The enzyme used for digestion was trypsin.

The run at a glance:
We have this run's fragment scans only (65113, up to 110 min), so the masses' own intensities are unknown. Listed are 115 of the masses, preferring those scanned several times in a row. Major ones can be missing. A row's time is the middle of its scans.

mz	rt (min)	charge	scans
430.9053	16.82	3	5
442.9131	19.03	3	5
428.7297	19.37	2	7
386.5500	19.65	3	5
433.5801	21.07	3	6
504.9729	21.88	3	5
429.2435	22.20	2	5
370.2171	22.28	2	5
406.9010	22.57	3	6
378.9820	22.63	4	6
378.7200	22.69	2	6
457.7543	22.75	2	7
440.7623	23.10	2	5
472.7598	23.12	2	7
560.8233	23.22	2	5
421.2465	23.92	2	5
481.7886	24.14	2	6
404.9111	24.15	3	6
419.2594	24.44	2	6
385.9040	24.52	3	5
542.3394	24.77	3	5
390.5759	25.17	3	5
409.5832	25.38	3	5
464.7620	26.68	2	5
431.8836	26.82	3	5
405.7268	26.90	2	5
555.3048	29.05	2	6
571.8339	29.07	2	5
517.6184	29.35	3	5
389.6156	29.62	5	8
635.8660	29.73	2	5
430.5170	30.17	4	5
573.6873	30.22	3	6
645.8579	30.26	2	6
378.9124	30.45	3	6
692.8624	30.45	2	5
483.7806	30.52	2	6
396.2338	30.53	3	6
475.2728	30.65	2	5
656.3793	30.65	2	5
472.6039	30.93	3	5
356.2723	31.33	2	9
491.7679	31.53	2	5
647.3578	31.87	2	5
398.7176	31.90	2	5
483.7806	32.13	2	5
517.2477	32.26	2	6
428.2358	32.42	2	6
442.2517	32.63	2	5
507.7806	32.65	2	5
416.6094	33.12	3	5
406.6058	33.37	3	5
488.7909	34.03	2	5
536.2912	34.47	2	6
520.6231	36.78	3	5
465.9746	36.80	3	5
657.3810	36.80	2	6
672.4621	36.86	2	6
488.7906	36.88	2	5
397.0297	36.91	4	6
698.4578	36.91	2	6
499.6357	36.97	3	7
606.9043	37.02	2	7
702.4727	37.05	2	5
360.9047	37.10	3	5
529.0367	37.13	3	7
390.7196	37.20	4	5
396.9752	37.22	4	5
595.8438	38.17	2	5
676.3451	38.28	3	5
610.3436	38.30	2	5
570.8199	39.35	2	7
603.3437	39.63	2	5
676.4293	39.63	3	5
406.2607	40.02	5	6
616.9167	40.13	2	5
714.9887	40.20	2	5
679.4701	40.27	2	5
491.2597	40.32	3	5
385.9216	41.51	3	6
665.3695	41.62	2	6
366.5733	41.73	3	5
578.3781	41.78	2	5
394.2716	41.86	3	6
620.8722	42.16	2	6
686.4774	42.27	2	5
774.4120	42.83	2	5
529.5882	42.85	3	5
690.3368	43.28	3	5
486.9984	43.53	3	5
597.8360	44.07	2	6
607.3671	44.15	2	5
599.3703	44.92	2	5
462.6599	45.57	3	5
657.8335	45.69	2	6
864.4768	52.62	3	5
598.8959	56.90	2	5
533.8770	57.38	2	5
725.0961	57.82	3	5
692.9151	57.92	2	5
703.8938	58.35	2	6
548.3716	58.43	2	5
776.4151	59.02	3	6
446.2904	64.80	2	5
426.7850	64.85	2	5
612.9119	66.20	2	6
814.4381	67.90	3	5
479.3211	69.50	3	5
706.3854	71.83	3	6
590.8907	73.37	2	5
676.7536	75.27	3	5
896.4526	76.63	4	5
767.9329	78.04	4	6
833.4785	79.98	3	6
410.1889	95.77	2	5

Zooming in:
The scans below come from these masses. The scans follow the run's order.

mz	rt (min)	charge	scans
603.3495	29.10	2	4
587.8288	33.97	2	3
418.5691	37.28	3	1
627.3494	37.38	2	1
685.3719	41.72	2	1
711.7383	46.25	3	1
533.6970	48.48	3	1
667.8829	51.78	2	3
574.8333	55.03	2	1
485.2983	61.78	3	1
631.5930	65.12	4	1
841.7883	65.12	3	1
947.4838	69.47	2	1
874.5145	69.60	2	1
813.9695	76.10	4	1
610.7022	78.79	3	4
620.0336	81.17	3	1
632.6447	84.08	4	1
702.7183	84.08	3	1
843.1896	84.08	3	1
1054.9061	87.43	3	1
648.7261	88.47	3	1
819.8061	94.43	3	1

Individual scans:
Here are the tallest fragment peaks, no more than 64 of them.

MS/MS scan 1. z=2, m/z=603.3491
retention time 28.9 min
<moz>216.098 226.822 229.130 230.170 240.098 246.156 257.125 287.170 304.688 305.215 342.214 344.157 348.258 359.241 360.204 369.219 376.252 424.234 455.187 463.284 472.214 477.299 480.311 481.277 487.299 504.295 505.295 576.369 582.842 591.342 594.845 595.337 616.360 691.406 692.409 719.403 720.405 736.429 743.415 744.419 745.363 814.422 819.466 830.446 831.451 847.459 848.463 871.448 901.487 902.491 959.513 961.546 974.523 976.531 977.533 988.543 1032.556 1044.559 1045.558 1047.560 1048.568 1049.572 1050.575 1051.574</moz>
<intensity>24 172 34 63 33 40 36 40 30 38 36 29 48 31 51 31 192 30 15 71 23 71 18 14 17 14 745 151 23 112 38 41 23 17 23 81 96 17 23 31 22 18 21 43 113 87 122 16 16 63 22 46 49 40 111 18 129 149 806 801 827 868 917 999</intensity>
Interpretation: (+304.21)-ASQQQLAR - high
Peak labels: y2 (246.156), y3 (359.241), y4 (487.299), y6 (743.415), y7 (830.446), b1 (376.252), b2 (463.284), b3 (591.342), b4 (719.403), b5 (847.459), y2-NH3 (229.130), y3-NH3 (342.214), a1 (348.258), a4 (691.406), a5 (819.466), cleaved tag (305.215)

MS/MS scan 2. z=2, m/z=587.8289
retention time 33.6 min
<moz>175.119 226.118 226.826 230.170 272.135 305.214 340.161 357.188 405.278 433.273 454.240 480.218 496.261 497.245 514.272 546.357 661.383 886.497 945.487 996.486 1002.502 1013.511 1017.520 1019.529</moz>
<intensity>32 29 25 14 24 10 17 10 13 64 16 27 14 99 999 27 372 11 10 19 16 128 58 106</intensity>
Interpretation: (+304.21)-QLDPQNR - very high
Peak labels: y1 (175.119), y4 (514.272), b1 (433.273), b2 (546.357), b3 (661.383), b5 (886.497), y2-NH3 (272.135), y4-H2O (496.261), y4-NH3 (497.245), a1 (405.278), int PQ (226.118), int PQN (340.161), cleaved tag (305.214)

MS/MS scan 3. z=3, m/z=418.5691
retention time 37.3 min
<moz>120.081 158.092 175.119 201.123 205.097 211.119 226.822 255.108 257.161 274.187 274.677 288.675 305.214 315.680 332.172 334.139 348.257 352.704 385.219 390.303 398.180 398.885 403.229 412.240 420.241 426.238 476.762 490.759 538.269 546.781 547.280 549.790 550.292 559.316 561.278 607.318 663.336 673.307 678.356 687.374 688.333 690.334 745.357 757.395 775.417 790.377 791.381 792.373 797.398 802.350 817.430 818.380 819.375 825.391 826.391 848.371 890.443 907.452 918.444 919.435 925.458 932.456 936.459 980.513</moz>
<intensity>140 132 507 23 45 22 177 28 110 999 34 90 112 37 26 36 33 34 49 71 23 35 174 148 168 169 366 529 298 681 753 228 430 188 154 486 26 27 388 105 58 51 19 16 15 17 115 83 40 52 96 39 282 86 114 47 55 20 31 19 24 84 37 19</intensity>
Interpretation: (+304.21)-DRAGFEVR - very high
Peak labels: y1 (175.119), y2 (274.187), y3 (403.229), y5 (607.318), y6 (678.356), b1 (420.241), b2++ (288.675), b4++ (352.704), b5++ (426.238), b6 (980.513), b6++ (490.759), y1-NH3 (158.092), y2-NH3 (257.161), y3-H2O (385.219), y7-NH3 (817.430), b2-NH3 (559.316), b3-NH3++ (315.680), b4-NH3 (687.374), int GF (205.097), int GFE (334.139), imm(F) (120.081), cleaved tag (305.214)

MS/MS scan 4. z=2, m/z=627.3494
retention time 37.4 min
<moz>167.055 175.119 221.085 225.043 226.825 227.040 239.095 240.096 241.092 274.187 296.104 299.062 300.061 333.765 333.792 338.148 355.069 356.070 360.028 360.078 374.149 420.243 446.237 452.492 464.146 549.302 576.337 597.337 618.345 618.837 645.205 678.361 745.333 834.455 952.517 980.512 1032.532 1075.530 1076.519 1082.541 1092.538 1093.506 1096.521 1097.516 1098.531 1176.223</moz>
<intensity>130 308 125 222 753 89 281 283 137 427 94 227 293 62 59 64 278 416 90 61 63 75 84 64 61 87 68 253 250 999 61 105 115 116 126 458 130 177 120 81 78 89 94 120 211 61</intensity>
Same neutral mass as scan 3, at another charge and at about the same time. Shared peaks include that scan's b1, b6, y1, y2 and y6.
Interpretation: (+304.21)-DRAGFEVR - high
Peak labels: y1 (175.119), y2 (274.187), y6 (678.361), y7 (834.455), b1 (420.243), b2 (576.337), b6 (980.512), a6 (952.517), p-H2O++ (618.345), p-NH3++ (618.837)

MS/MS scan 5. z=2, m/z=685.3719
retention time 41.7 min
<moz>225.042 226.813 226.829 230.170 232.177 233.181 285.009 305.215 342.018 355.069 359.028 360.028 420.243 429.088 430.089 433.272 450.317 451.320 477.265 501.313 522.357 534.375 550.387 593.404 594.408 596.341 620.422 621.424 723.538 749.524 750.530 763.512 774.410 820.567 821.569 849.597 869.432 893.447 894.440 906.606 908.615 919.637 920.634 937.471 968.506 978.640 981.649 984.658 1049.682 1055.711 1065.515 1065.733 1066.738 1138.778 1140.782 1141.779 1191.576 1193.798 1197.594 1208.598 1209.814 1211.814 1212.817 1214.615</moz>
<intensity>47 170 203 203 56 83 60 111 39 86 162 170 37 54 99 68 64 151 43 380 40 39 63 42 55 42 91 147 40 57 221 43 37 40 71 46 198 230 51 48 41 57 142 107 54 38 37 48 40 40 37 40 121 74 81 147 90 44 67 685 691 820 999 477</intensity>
Interpretation: (+304.21)-QYTGDVQVR - low
Peak labels: y4 (501.313), y7 (774.410), y8 (937.471), b1 (433.272), b2 (596.341), b5 (869.432), b6 (968.506), cleaved tag (305.215)

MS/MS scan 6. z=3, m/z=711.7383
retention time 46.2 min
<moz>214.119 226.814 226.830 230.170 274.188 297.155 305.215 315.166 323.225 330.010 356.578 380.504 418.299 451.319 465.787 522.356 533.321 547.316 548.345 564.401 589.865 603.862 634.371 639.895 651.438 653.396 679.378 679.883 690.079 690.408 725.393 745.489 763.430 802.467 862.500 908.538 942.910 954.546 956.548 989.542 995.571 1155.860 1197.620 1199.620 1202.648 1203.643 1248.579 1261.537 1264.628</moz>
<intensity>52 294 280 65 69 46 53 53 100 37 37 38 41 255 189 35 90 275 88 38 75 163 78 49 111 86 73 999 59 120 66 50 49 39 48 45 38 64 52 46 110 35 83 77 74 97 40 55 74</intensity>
Interpretation: unassigned

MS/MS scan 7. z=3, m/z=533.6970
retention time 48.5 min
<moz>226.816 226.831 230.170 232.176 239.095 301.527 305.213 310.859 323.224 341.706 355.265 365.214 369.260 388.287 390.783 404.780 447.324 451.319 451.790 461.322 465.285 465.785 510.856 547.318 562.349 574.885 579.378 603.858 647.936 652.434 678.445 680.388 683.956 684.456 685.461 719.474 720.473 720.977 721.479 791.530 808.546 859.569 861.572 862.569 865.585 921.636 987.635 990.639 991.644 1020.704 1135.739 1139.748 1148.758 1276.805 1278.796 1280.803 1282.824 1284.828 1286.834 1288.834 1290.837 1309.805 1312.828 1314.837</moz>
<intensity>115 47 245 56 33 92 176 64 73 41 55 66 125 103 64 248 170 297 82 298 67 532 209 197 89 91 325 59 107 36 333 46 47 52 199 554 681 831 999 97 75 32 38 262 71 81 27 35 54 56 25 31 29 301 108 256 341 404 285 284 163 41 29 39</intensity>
Interpretation: (+304.21)-K(+304.21)ALAGVK(+304.21) - high
Peak labels: y1 (451.319), y4 (678.445), y5 (791.530), y6 (862.569), b1++ (369.260), b2 (808.546), b2++ (404.780), b3 (921.636), b3++ (461.322), b6 (1148.758), b6++ (574.885), cleaved tag (305.213)

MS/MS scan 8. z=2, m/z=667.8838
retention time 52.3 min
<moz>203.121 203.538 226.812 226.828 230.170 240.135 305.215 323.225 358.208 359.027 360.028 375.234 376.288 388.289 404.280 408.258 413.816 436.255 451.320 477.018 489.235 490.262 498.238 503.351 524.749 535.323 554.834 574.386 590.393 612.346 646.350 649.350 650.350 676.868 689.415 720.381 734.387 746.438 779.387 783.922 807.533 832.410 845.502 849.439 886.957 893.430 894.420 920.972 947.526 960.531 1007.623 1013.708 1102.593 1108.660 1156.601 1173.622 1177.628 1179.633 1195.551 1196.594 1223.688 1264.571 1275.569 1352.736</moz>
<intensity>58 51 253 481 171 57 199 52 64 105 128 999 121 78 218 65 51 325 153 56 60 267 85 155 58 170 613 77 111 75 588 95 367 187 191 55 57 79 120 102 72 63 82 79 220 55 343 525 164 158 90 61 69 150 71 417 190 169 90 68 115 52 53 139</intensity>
Interpretation: (+304.21)-VVADGVN(+0.98)SLR - very high
Peak labels: y3 (375.234), y4 (490.262), y6 (646.350), y8 (832.410), b1 (404.280), b2 (503.351), b3 (574.386), b4 (689.415), b5 (746.438), b6 (845.502), b7 (960.531), y3-NH3 (358.208), a1 (376.288), cleaved tag (305.215)

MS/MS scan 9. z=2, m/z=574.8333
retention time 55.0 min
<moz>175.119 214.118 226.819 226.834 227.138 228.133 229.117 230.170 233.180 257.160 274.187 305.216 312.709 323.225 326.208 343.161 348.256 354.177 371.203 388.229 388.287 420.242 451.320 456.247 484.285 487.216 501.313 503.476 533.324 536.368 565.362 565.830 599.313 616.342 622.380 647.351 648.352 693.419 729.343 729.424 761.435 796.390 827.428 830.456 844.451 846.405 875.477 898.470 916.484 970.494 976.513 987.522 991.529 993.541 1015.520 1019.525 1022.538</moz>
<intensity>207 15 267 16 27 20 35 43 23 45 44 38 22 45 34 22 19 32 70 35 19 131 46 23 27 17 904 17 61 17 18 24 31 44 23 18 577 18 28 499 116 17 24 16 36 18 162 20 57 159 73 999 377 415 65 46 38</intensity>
Interpretation: (+304.21)-DIDINVR - very high
Peak labels: y1 (175.119), y2 (274.187), y3 (388.229), y4 (501.313), y5 (616.342), y6 (729.424), b1 (420.242), b2 (533.324), b3 (648.352), b4 (761.435), b5 (875.477), y2-NH3 (257.160), y3-NH3 (371.203), y4-NH3 (484.285), y5-NH3 (599.313), p-H2O++ (565.830), int NV (214.118), int IN (228.133), int ID (229.117), int DIN (343.161), int IDIN (456.247), cleaved tag (305.216)

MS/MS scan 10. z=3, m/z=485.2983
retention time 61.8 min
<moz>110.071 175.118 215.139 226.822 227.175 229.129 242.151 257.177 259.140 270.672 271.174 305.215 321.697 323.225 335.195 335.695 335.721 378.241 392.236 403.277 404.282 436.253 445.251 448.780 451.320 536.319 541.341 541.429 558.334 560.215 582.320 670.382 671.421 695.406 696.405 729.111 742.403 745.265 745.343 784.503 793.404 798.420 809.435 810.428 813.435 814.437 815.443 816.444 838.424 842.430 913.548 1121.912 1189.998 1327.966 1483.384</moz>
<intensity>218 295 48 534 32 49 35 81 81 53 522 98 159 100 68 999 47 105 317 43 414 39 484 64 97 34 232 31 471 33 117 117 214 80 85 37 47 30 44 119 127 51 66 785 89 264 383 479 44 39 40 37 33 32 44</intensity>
Interpretation: (+304.21)-VHELLLGAAAR - very high
Peak labels: y1 (175.118), y5 (445.251), y6 (558.334), y7 (671.421), y8 (784.503), y9 (913.548), b1 (404.282), b2 (541.341), b2++ (271.174), b3 (670.382), b3++ (335.695), b4++ (392.236), b5++ (448.780), y2-NH3 (229.129), int LL (227.175), int LGA (242.151), imm(H) (110.071), cleaved tag (305.215)

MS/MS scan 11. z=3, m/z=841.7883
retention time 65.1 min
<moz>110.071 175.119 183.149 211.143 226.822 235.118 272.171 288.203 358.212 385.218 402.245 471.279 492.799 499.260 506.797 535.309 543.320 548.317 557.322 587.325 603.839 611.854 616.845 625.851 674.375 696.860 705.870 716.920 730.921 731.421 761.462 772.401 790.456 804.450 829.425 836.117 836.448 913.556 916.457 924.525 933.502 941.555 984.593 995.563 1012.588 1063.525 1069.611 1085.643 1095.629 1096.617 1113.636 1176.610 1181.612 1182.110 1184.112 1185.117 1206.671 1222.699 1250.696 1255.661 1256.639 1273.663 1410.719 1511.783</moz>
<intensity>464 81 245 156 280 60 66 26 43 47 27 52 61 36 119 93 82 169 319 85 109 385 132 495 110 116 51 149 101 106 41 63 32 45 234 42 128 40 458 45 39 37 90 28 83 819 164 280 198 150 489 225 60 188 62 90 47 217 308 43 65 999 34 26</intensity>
Interpretation: (+304.21)-RVFAYATHPIFSGNAANNLR - very high
Peak labels: y1 (175.119), y2 (288.203), y3 (402.245), y5 (587.325), y7 (772.401), y8 (829.425), y9 (916.457), y10 (1063.525), y11 (1176.610), y12 (1273.663), y13 (1410.719), y13++ (705.870), b5 (941.555), b5++ (471.279), b6 (1012.588), b6++ (506.797), b7 (1113.636), b7++ (557.322), b8 (1250.696), b8++ (625.851), b9++ (674.375), b10++ (730.921), b11++ (804.450), b14++ (933.502), y3-NH3 (385.218), y4-NH3 (499.260), y12-H2O (1255.661), y12-NH3 (1256.639), y13-H2O++ (696.860), b4-NH3 (761.462), b5-NH3 (924.525), b6-NH3 (995.563), b7-H2O (1095.629), b7-NH3 (1096.617), b7-H2O++ (548.317), b8-H2O++ (616.845), a5 (913.556), a6 (984.593), a7 (1085.643), a8 (1222.699), p-NH3+++ (836.117), int PI-CO (183.149), int PI (211.143), int HP (235.118), int PIF (358.212), imm(H) (110.071), b10++ isotope (731.421)

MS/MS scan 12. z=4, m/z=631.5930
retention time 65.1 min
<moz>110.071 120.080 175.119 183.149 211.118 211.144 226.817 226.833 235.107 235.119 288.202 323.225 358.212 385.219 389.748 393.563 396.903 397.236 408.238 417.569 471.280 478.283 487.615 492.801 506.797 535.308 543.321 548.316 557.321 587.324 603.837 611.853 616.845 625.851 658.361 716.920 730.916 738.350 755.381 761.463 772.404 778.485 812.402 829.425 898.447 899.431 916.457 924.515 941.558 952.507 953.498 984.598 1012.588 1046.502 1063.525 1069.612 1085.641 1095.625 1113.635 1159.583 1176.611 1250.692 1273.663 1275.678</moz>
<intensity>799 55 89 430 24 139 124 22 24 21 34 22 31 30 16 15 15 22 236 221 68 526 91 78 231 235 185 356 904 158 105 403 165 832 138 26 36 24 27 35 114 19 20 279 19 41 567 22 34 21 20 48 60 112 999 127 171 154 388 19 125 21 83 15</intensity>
The same neutral mass as scan 11, at another charge and at about the same time. Shared peaks include scan 11's y2, y5, y7, y8, y9, y10, y11 and y12.
Interpretation: (+304.21)-RVFAYATHPIFSGNAANNLR - very high
Peak labels: y1 (175.119), y2 (288.202), y5 (587.324), y6 (658.361), y7 (772.404), y8 (829.425), y9 (916.457), y10 (1063.525), y11 (1176.611), y12 (1273.663), b4 (778.485), b4++ (389.748), b5 (941.558), b5++ (471.280), b6 (1012.588), b6++ (506.797), b7 (1113.635), b7++ (557.321), b8 (1250.692), b8++ (625.851), b8+++ (417.569), b10++ (730.916), b10+++ (487.615), y3-NH3 (385.219), y7-NH3 (755.381), y8-NH3 (812.402), y9-H2O (898.447), y9-NH3 (899.431), y10-NH3 (1046.502), y11-NH3 (1159.583), b4-NH3 (761.463), b7-H2O (1095.625), b7-H2O++ (548.316), b8-H2O++ (616.845), a6 (984.598), a7 (1085.641), int PI-CO (183.149), int PI (211.144), int AY (235.107), int HP (235.119), int PIF (358.212), imm(H) (110.071), imm(F) (120.080)

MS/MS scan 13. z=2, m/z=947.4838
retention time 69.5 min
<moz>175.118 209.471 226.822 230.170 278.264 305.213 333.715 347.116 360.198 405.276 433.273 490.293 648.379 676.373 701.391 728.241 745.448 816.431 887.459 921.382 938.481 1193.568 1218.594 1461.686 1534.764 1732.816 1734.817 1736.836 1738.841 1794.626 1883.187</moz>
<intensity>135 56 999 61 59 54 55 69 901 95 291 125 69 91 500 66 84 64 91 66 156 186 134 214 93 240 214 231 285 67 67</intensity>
Interpretation: (+304.21)-QGWTTEADLLDGQR - very high
Peak labels: y1 (175.118), y3 (360.198), y6 (701.391), y8 (887.459), y11 (1218.594), y13 (1461.686), b1 (433.273), b2 (490.293), b3 (676.373), b8 (1193.568), b11 (1534.764), a1 (405.276), a3 (648.379), p-H2O++ (938.481), cleaved tag (305.213)

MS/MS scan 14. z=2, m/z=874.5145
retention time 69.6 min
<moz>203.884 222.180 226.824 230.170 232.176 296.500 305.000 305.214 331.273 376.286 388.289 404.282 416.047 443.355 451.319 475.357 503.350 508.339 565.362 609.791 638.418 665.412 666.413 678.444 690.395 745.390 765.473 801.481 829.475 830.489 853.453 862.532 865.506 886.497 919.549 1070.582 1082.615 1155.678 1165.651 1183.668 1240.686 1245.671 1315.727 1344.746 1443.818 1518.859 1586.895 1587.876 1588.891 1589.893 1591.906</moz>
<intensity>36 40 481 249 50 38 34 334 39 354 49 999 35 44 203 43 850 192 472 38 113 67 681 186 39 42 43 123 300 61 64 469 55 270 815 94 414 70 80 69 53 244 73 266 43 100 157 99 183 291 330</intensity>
Interpretation: (+304.21)-VVYYGPSLGGK(+304.21) - very high
Peak labels: y1 (451.319), y2 (508.339), y3 (565.362), y4 (678.444), y5 (765.473), y6 (862.532), y7 (919.549), y8 (1082.615), y9 (1245.671), y10 (1344.746), b1 (404.282), b2 (503.350), b3 (666.413), b4 (829.475), b5 (886.497), b7 (1070.582), b8 (1183.668), b9 (1240.686), b8-H2O (1165.651), a1 (376.286), a2 (475.357), a3 (638.418), a4 (801.481), a8 (1155.678), p-H2O++ (865.506), cleaved tag (305.214)

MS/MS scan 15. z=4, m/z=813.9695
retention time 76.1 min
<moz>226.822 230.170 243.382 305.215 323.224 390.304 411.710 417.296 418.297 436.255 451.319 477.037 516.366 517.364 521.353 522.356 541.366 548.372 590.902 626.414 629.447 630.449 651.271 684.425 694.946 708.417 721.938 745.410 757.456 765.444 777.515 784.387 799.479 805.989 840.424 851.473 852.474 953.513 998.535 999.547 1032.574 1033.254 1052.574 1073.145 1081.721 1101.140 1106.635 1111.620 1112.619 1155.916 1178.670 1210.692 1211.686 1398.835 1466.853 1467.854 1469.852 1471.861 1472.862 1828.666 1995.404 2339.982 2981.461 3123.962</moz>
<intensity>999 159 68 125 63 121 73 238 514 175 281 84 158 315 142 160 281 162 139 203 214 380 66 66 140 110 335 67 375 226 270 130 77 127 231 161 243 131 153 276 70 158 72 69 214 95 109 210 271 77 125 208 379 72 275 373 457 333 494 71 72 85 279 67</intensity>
Interpretation: (+304.21)-MPYGSIVGSGENAAILHAVPTK(+304.21)K(+304.21) - high
Peak labels: y1 (451.319), y4 (1081.721), y4++ (541.366), y5++ (590.902), y6++ (626.414), y7++ (694.946), y16++ (1101.140), b1 (436.255), b5 (840.424), b6 (953.513), b7 (1052.574), cleaved tag (305.215)

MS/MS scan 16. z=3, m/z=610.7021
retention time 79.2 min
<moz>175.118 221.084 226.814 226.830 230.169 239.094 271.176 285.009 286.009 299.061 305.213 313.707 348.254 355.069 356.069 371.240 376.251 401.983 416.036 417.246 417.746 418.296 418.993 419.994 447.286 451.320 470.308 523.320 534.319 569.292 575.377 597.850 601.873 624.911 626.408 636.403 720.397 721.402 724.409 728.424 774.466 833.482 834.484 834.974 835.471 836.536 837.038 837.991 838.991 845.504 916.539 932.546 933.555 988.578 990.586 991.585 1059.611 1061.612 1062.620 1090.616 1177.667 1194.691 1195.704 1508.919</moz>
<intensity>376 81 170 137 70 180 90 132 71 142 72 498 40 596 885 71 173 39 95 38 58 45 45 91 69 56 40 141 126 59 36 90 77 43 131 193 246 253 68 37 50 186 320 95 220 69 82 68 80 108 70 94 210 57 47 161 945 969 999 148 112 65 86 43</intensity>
Interpretation: (+304.21)-AFLPGSLVDVRPVR - very high
Peak labels: y1 (175.118), y3 (371.240), y5 (626.408), y5++ (313.707), y11 (1194.691), y11++ (597.850), b1 (376.251), b2 (523.320), b3 (636.403), b7 (990.586), y6-NH3 (724.409), y11-NH3 (1177.667), a1 (348.254), cleaved tag (305.213), y11 isotope (1195.704)

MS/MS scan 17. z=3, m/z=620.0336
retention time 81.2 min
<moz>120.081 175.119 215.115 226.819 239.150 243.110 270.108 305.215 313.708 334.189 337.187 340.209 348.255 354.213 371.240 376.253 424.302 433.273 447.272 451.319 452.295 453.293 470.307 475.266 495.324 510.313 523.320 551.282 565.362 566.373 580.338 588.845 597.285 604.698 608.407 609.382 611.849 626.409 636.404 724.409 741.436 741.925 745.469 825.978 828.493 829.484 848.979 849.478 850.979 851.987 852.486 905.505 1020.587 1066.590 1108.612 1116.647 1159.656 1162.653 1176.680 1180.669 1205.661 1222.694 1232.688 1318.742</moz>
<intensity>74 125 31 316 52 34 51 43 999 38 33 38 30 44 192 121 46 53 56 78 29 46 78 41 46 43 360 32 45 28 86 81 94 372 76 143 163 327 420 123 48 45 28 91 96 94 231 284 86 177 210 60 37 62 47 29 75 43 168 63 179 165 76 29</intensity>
Against scan 16, the neutral mass is about 27.99 Da heavier. Shared peaks include scan 16's b1, b2, b3, y1, y3, y5 and y5++. Shifted by that mass, divided by the ion's charge: that scan's y11 to 1222.694, y11++ to 611.849.
Interpretation: (+304.21)-AFLPGS(+27.99)LVDVRPVR - high
Peak labels: y1 (175.119), y3 (371.240), y5 (626.409), y5++ (313.708), y6 (741.436), y11 (1222.694), y11++ (611.849), y13++ (741.925), b1 (376.253), b2 (523.320), b3 (636.404), b6 (905.505), b9 (1232.688), y3-NH3 (354.213), y4-NH3 (510.313), y5-NH3 (609.382), y6-NH3 (724.409), y10-NH3 (1108.612), y11-NH3 (1205.661), y12-NH3 (1318.742), a1 (348.255), a2 (495.324), a3 (608.407), int PGS(+27.99) (270.108), int VRPV (452.295), int PGS(+27.99)LVD (597.285), imm(F) (120.081), cleaved tag (305.215)

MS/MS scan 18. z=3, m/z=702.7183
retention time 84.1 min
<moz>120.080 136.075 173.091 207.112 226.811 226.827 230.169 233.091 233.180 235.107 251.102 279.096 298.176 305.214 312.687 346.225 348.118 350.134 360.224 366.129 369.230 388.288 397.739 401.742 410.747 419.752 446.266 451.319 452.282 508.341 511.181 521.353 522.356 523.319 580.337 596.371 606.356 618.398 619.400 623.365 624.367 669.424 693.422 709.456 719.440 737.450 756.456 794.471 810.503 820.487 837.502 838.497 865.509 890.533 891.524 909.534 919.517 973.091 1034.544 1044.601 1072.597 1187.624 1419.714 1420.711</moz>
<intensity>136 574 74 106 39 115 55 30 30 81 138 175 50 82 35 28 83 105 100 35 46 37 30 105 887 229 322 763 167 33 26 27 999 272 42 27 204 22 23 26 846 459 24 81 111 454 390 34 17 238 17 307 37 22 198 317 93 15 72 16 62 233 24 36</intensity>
Interpretation: (+304.21)-FATITAYDYSFAK(+304.21) - very high
Peak labels: y1 (451.319), y2 (522.356), y3 (669.424), y4 (756.456), y5 (919.517), y6 (1034.544), b1 (452.282), b2 (523.319), b3 (624.367), b4 (737.450), b5 (838.497), b6 (909.534), b7 (1072.597), b8 (1187.624), b3-H2O (606.356), b4-H2O (719.440), b5-H2O (820.487), b6-H2O (891.524), b10-H2O (1419.714), a3 (596.371), a4 (709.456), a5 (810.503), a7 (1044.601), int AT (173.091), int AY-CO (207.112), int YS-H2O (233.091), int AY (235.107), int YS (251.102), int YD (279.096), int DYS-H2O (348.118), int AYD (350.134), int DYS (366.129), imm(F) (120.080), imm(Y) (136.075), cleaved tag (305.214), b10-H2O isotope (1420.711)

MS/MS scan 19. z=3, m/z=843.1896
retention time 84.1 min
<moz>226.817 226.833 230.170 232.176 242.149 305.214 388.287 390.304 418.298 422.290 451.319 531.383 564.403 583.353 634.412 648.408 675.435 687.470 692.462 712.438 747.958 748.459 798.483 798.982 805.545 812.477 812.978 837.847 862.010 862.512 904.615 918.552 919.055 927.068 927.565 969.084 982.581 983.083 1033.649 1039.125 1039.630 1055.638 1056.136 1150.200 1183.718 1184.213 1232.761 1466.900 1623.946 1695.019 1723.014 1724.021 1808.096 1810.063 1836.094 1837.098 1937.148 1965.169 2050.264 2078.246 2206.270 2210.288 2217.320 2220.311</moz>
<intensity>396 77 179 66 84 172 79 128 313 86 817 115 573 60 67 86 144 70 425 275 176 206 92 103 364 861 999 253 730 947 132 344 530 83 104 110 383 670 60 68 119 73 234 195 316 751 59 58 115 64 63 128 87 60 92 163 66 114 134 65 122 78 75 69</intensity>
Interpretation: (+304.21)-ILGVRPNQIQAEVLQIK(+304.21) - very high
Peak labels: y1 (451.319), y2 (564.403), y3 (692.462), y4 (805.545), y5 (904.615), y6 (1033.649), y8 (1232.761), y16++ (1055.638), b1 (418.298), b2 (531.383), b4 (687.470), b5++ (422.290), b9++ (648.408), b10++ (712.438), b11++ (747.958), b12 (1623.946), b12++ (812.477), b13 (1723.014), b13++ (862.010), b14 (1836.094), b14++ (918.552), b15++ (982.581), b16++ (1039.125), y3-NH3 (675.435), b8-NH3++ (583.353), a1 (390.304), a13 (1695.019), a14 (1808.096), int QI (242.149), cleaved tag (305.214), b11++ isotope (748.459), b12++ isotope (812.978), b13++ isotope (862.512), b14++ isotope (919.055), b15++ isotope (983.083), b16++ isotope (1039.630), b13 isotope (1724.021), b14 isotope (1837.098)

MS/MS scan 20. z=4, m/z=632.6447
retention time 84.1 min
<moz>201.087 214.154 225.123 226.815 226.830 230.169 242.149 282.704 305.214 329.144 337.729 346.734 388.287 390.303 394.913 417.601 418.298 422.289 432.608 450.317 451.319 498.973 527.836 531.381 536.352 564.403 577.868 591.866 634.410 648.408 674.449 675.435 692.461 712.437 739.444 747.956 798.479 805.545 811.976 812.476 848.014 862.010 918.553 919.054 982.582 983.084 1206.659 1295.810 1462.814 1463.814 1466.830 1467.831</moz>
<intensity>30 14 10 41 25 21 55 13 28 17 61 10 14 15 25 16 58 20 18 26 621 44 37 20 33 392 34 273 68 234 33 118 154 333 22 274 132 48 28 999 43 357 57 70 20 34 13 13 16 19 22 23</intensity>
Same neutral mass as scan 19, in a different charge state and at about the same time. Recurring here: scan 19's b12++, b13++, b14++, b15++, y1, y2, y3 and y4.
Interpretation: (+304.21)-ILGVRPNQIQAEVLQIK(+304.21) - very high
Peak labels: y1 (451.319), y2 (564.403), y2++ (282.704), y3 (692.461), y3++ (346.734), y4 (805.545), b1 (418.298), b2 (531.381), b5++ (422.289), b7++ (527.836), b8++ (591.866), b9 (1295.810), b9++ (648.408), b10++ (712.437), b11++ (747.956), b12++ (812.476), b13++ (862.010), b14++ (918.553), b15++ (982.582), y3-H2O (674.449), y3-NH3 (675.435), b11-NH3++ (739.444), a1 (390.303), int AE (201.087), int QI-CO (214.154), int QI (242.149), int QAE (329.144), cleaved tag (305.214), b14++ isotope (919.054), b15++ isotope (983.084)

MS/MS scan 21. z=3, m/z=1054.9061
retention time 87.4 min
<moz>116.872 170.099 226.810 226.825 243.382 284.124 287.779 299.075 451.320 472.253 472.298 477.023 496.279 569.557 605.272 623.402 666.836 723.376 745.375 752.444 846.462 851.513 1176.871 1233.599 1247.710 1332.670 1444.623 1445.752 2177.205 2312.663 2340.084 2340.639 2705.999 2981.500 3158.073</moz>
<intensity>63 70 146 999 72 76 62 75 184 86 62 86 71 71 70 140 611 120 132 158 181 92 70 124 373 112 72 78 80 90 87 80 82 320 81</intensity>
Interpretation: (+304.21)-INQGESGENVLVEEIPADLVETAK(+304.21) - high
Peak labels: y1 (451.320), y3 (623.402), y4 (752.444), y5 (851.513), y9 (1247.710), b5 (846.462), b9 (1233.599), b10 (1332.670), b11 (1445.752), int PAD (284.124), int PADLV (496.279)

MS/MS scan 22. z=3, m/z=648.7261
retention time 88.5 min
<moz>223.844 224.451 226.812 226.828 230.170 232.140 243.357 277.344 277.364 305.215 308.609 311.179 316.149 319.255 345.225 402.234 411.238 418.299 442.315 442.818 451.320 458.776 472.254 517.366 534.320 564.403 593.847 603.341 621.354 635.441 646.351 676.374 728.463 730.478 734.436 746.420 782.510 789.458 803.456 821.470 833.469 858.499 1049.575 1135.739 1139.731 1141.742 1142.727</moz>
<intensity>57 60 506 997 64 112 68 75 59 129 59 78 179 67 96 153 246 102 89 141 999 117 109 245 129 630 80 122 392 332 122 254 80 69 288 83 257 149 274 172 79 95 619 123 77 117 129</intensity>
Interpretation: (+304.21)-TQSLSIDIFAIK(+304.21) - very high
Peak labels: y1 (451.320), y2 (564.403), y3 (635.441), y4 (782.510), b2 (534.320), b3 (621.354), b4 (734.436), b5 (821.470), b7 (1049.575), b3-H2O (603.341), b5-H2O (803.456), int SID (316.149), cleaved tag (305.215)
Another precursor seems to contribute: (+304.21)-AWNLPQALVLSAAER [z=3] - y6 (646.351), b3 (676.374), b4 (789.458), y8 (858.499)

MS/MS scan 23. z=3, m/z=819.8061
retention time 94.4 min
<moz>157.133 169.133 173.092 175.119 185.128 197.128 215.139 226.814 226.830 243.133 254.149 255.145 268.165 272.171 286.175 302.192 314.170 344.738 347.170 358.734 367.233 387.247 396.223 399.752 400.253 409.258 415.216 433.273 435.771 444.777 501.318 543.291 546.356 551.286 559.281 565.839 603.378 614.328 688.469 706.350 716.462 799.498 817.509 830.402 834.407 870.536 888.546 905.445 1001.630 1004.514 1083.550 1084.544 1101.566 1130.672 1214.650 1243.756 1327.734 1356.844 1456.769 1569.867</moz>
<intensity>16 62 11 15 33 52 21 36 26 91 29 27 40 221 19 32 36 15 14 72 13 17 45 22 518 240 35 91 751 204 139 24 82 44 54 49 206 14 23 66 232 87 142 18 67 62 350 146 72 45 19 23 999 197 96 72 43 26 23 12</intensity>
Interpretation: (+304.21)-QLGITALELLPVAQFASEPR - very high
Peak labels: y1 (175.119), y2 (272.171), y5 (559.281), y6 (706.350), y7 (834.407), y8 (905.445), y9 (1004.514), y10 (1101.566), y10++ (551.286), y11 (1214.650), y12 (1327.734), y13 (1456.769), y14 (1569.867), b1 (433.273), b2 (546.356), b3 (603.378), b4 (716.462), b5 (817.509), b6 (888.546), b7 (1001.630), b8 (1130.672), b9 (1243.756), b10 (1356.844), y2-NH3 (255.145), y10-H2O (1083.550), y10-NH3 (1084.544), b5-H2O (799.498), b6-H2O (870.536), a4 (688.469), int AL-CO (157.133), int PV-CO (169.133), int TA (173.092), int AL (185.128), int PV (197.128), int IT (215.139), int LE (243.133), int PVA (268.165), int ITA (286.175), int ALE (314.170), int AQF (347.170), int PVAQ (396.223), int TALE (415.216), int PVAQF (543.291), int PVAQFA (614.328)

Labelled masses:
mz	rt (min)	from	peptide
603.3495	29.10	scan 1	(+304.21)-ASQQQLAR
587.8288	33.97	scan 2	(+304.21)-QLDPQNR
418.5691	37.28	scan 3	(+304.21)-DRAGFEVR
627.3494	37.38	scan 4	(+304.21)-DRAGFEVR
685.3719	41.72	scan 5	(+304.21)-QYTGDVQVR (only a guess)
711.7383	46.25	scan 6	unknown
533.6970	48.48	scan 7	(+304.21)-K(+304.21)ALAGVK(+304.21)
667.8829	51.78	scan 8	(+304.21)-VVADGVN(+0.98)SLR
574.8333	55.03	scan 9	(+304.21)-DIDINVR
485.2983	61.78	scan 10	(+304.21)-VHELLLGAAAR
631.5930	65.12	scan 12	(+304.21)-RVFAYATHPIFSGNAANNLR
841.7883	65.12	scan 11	(+304.21)-RVFAYATHPIFSGNAANNLR
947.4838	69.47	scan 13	(+304.21)-QGWTTEADLLDGQR
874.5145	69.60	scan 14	(+304.21)-VVYYGPSLGGK(+304.21)
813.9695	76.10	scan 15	(+304.21)-MPYGSIVGSGENAAILHAVPTK(+304.21)K(+304.21)
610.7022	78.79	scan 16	(+304.21)-AFLPGSLVDVRPVR
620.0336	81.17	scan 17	(+304.21)-AFLPGS(+27.99)LVDVRPVR
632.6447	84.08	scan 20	(+304.21)-ILGVRPNQIQAEVLQIK(+304.21)
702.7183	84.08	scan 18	(+304.21)-FATITAYDYSFAK(+304.21)
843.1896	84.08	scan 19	(+304.21)-ILGVRPNQIQAEVLQIK(+304.21)
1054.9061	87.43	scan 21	(+304.21)-INQGESGENVLVEEIPADLVETAK(+304.21)
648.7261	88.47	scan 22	(+304.21)-TQSLSIDIFAIK(+304.21)
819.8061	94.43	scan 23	(+304.21)-QLGITALELLPVAQFASEPR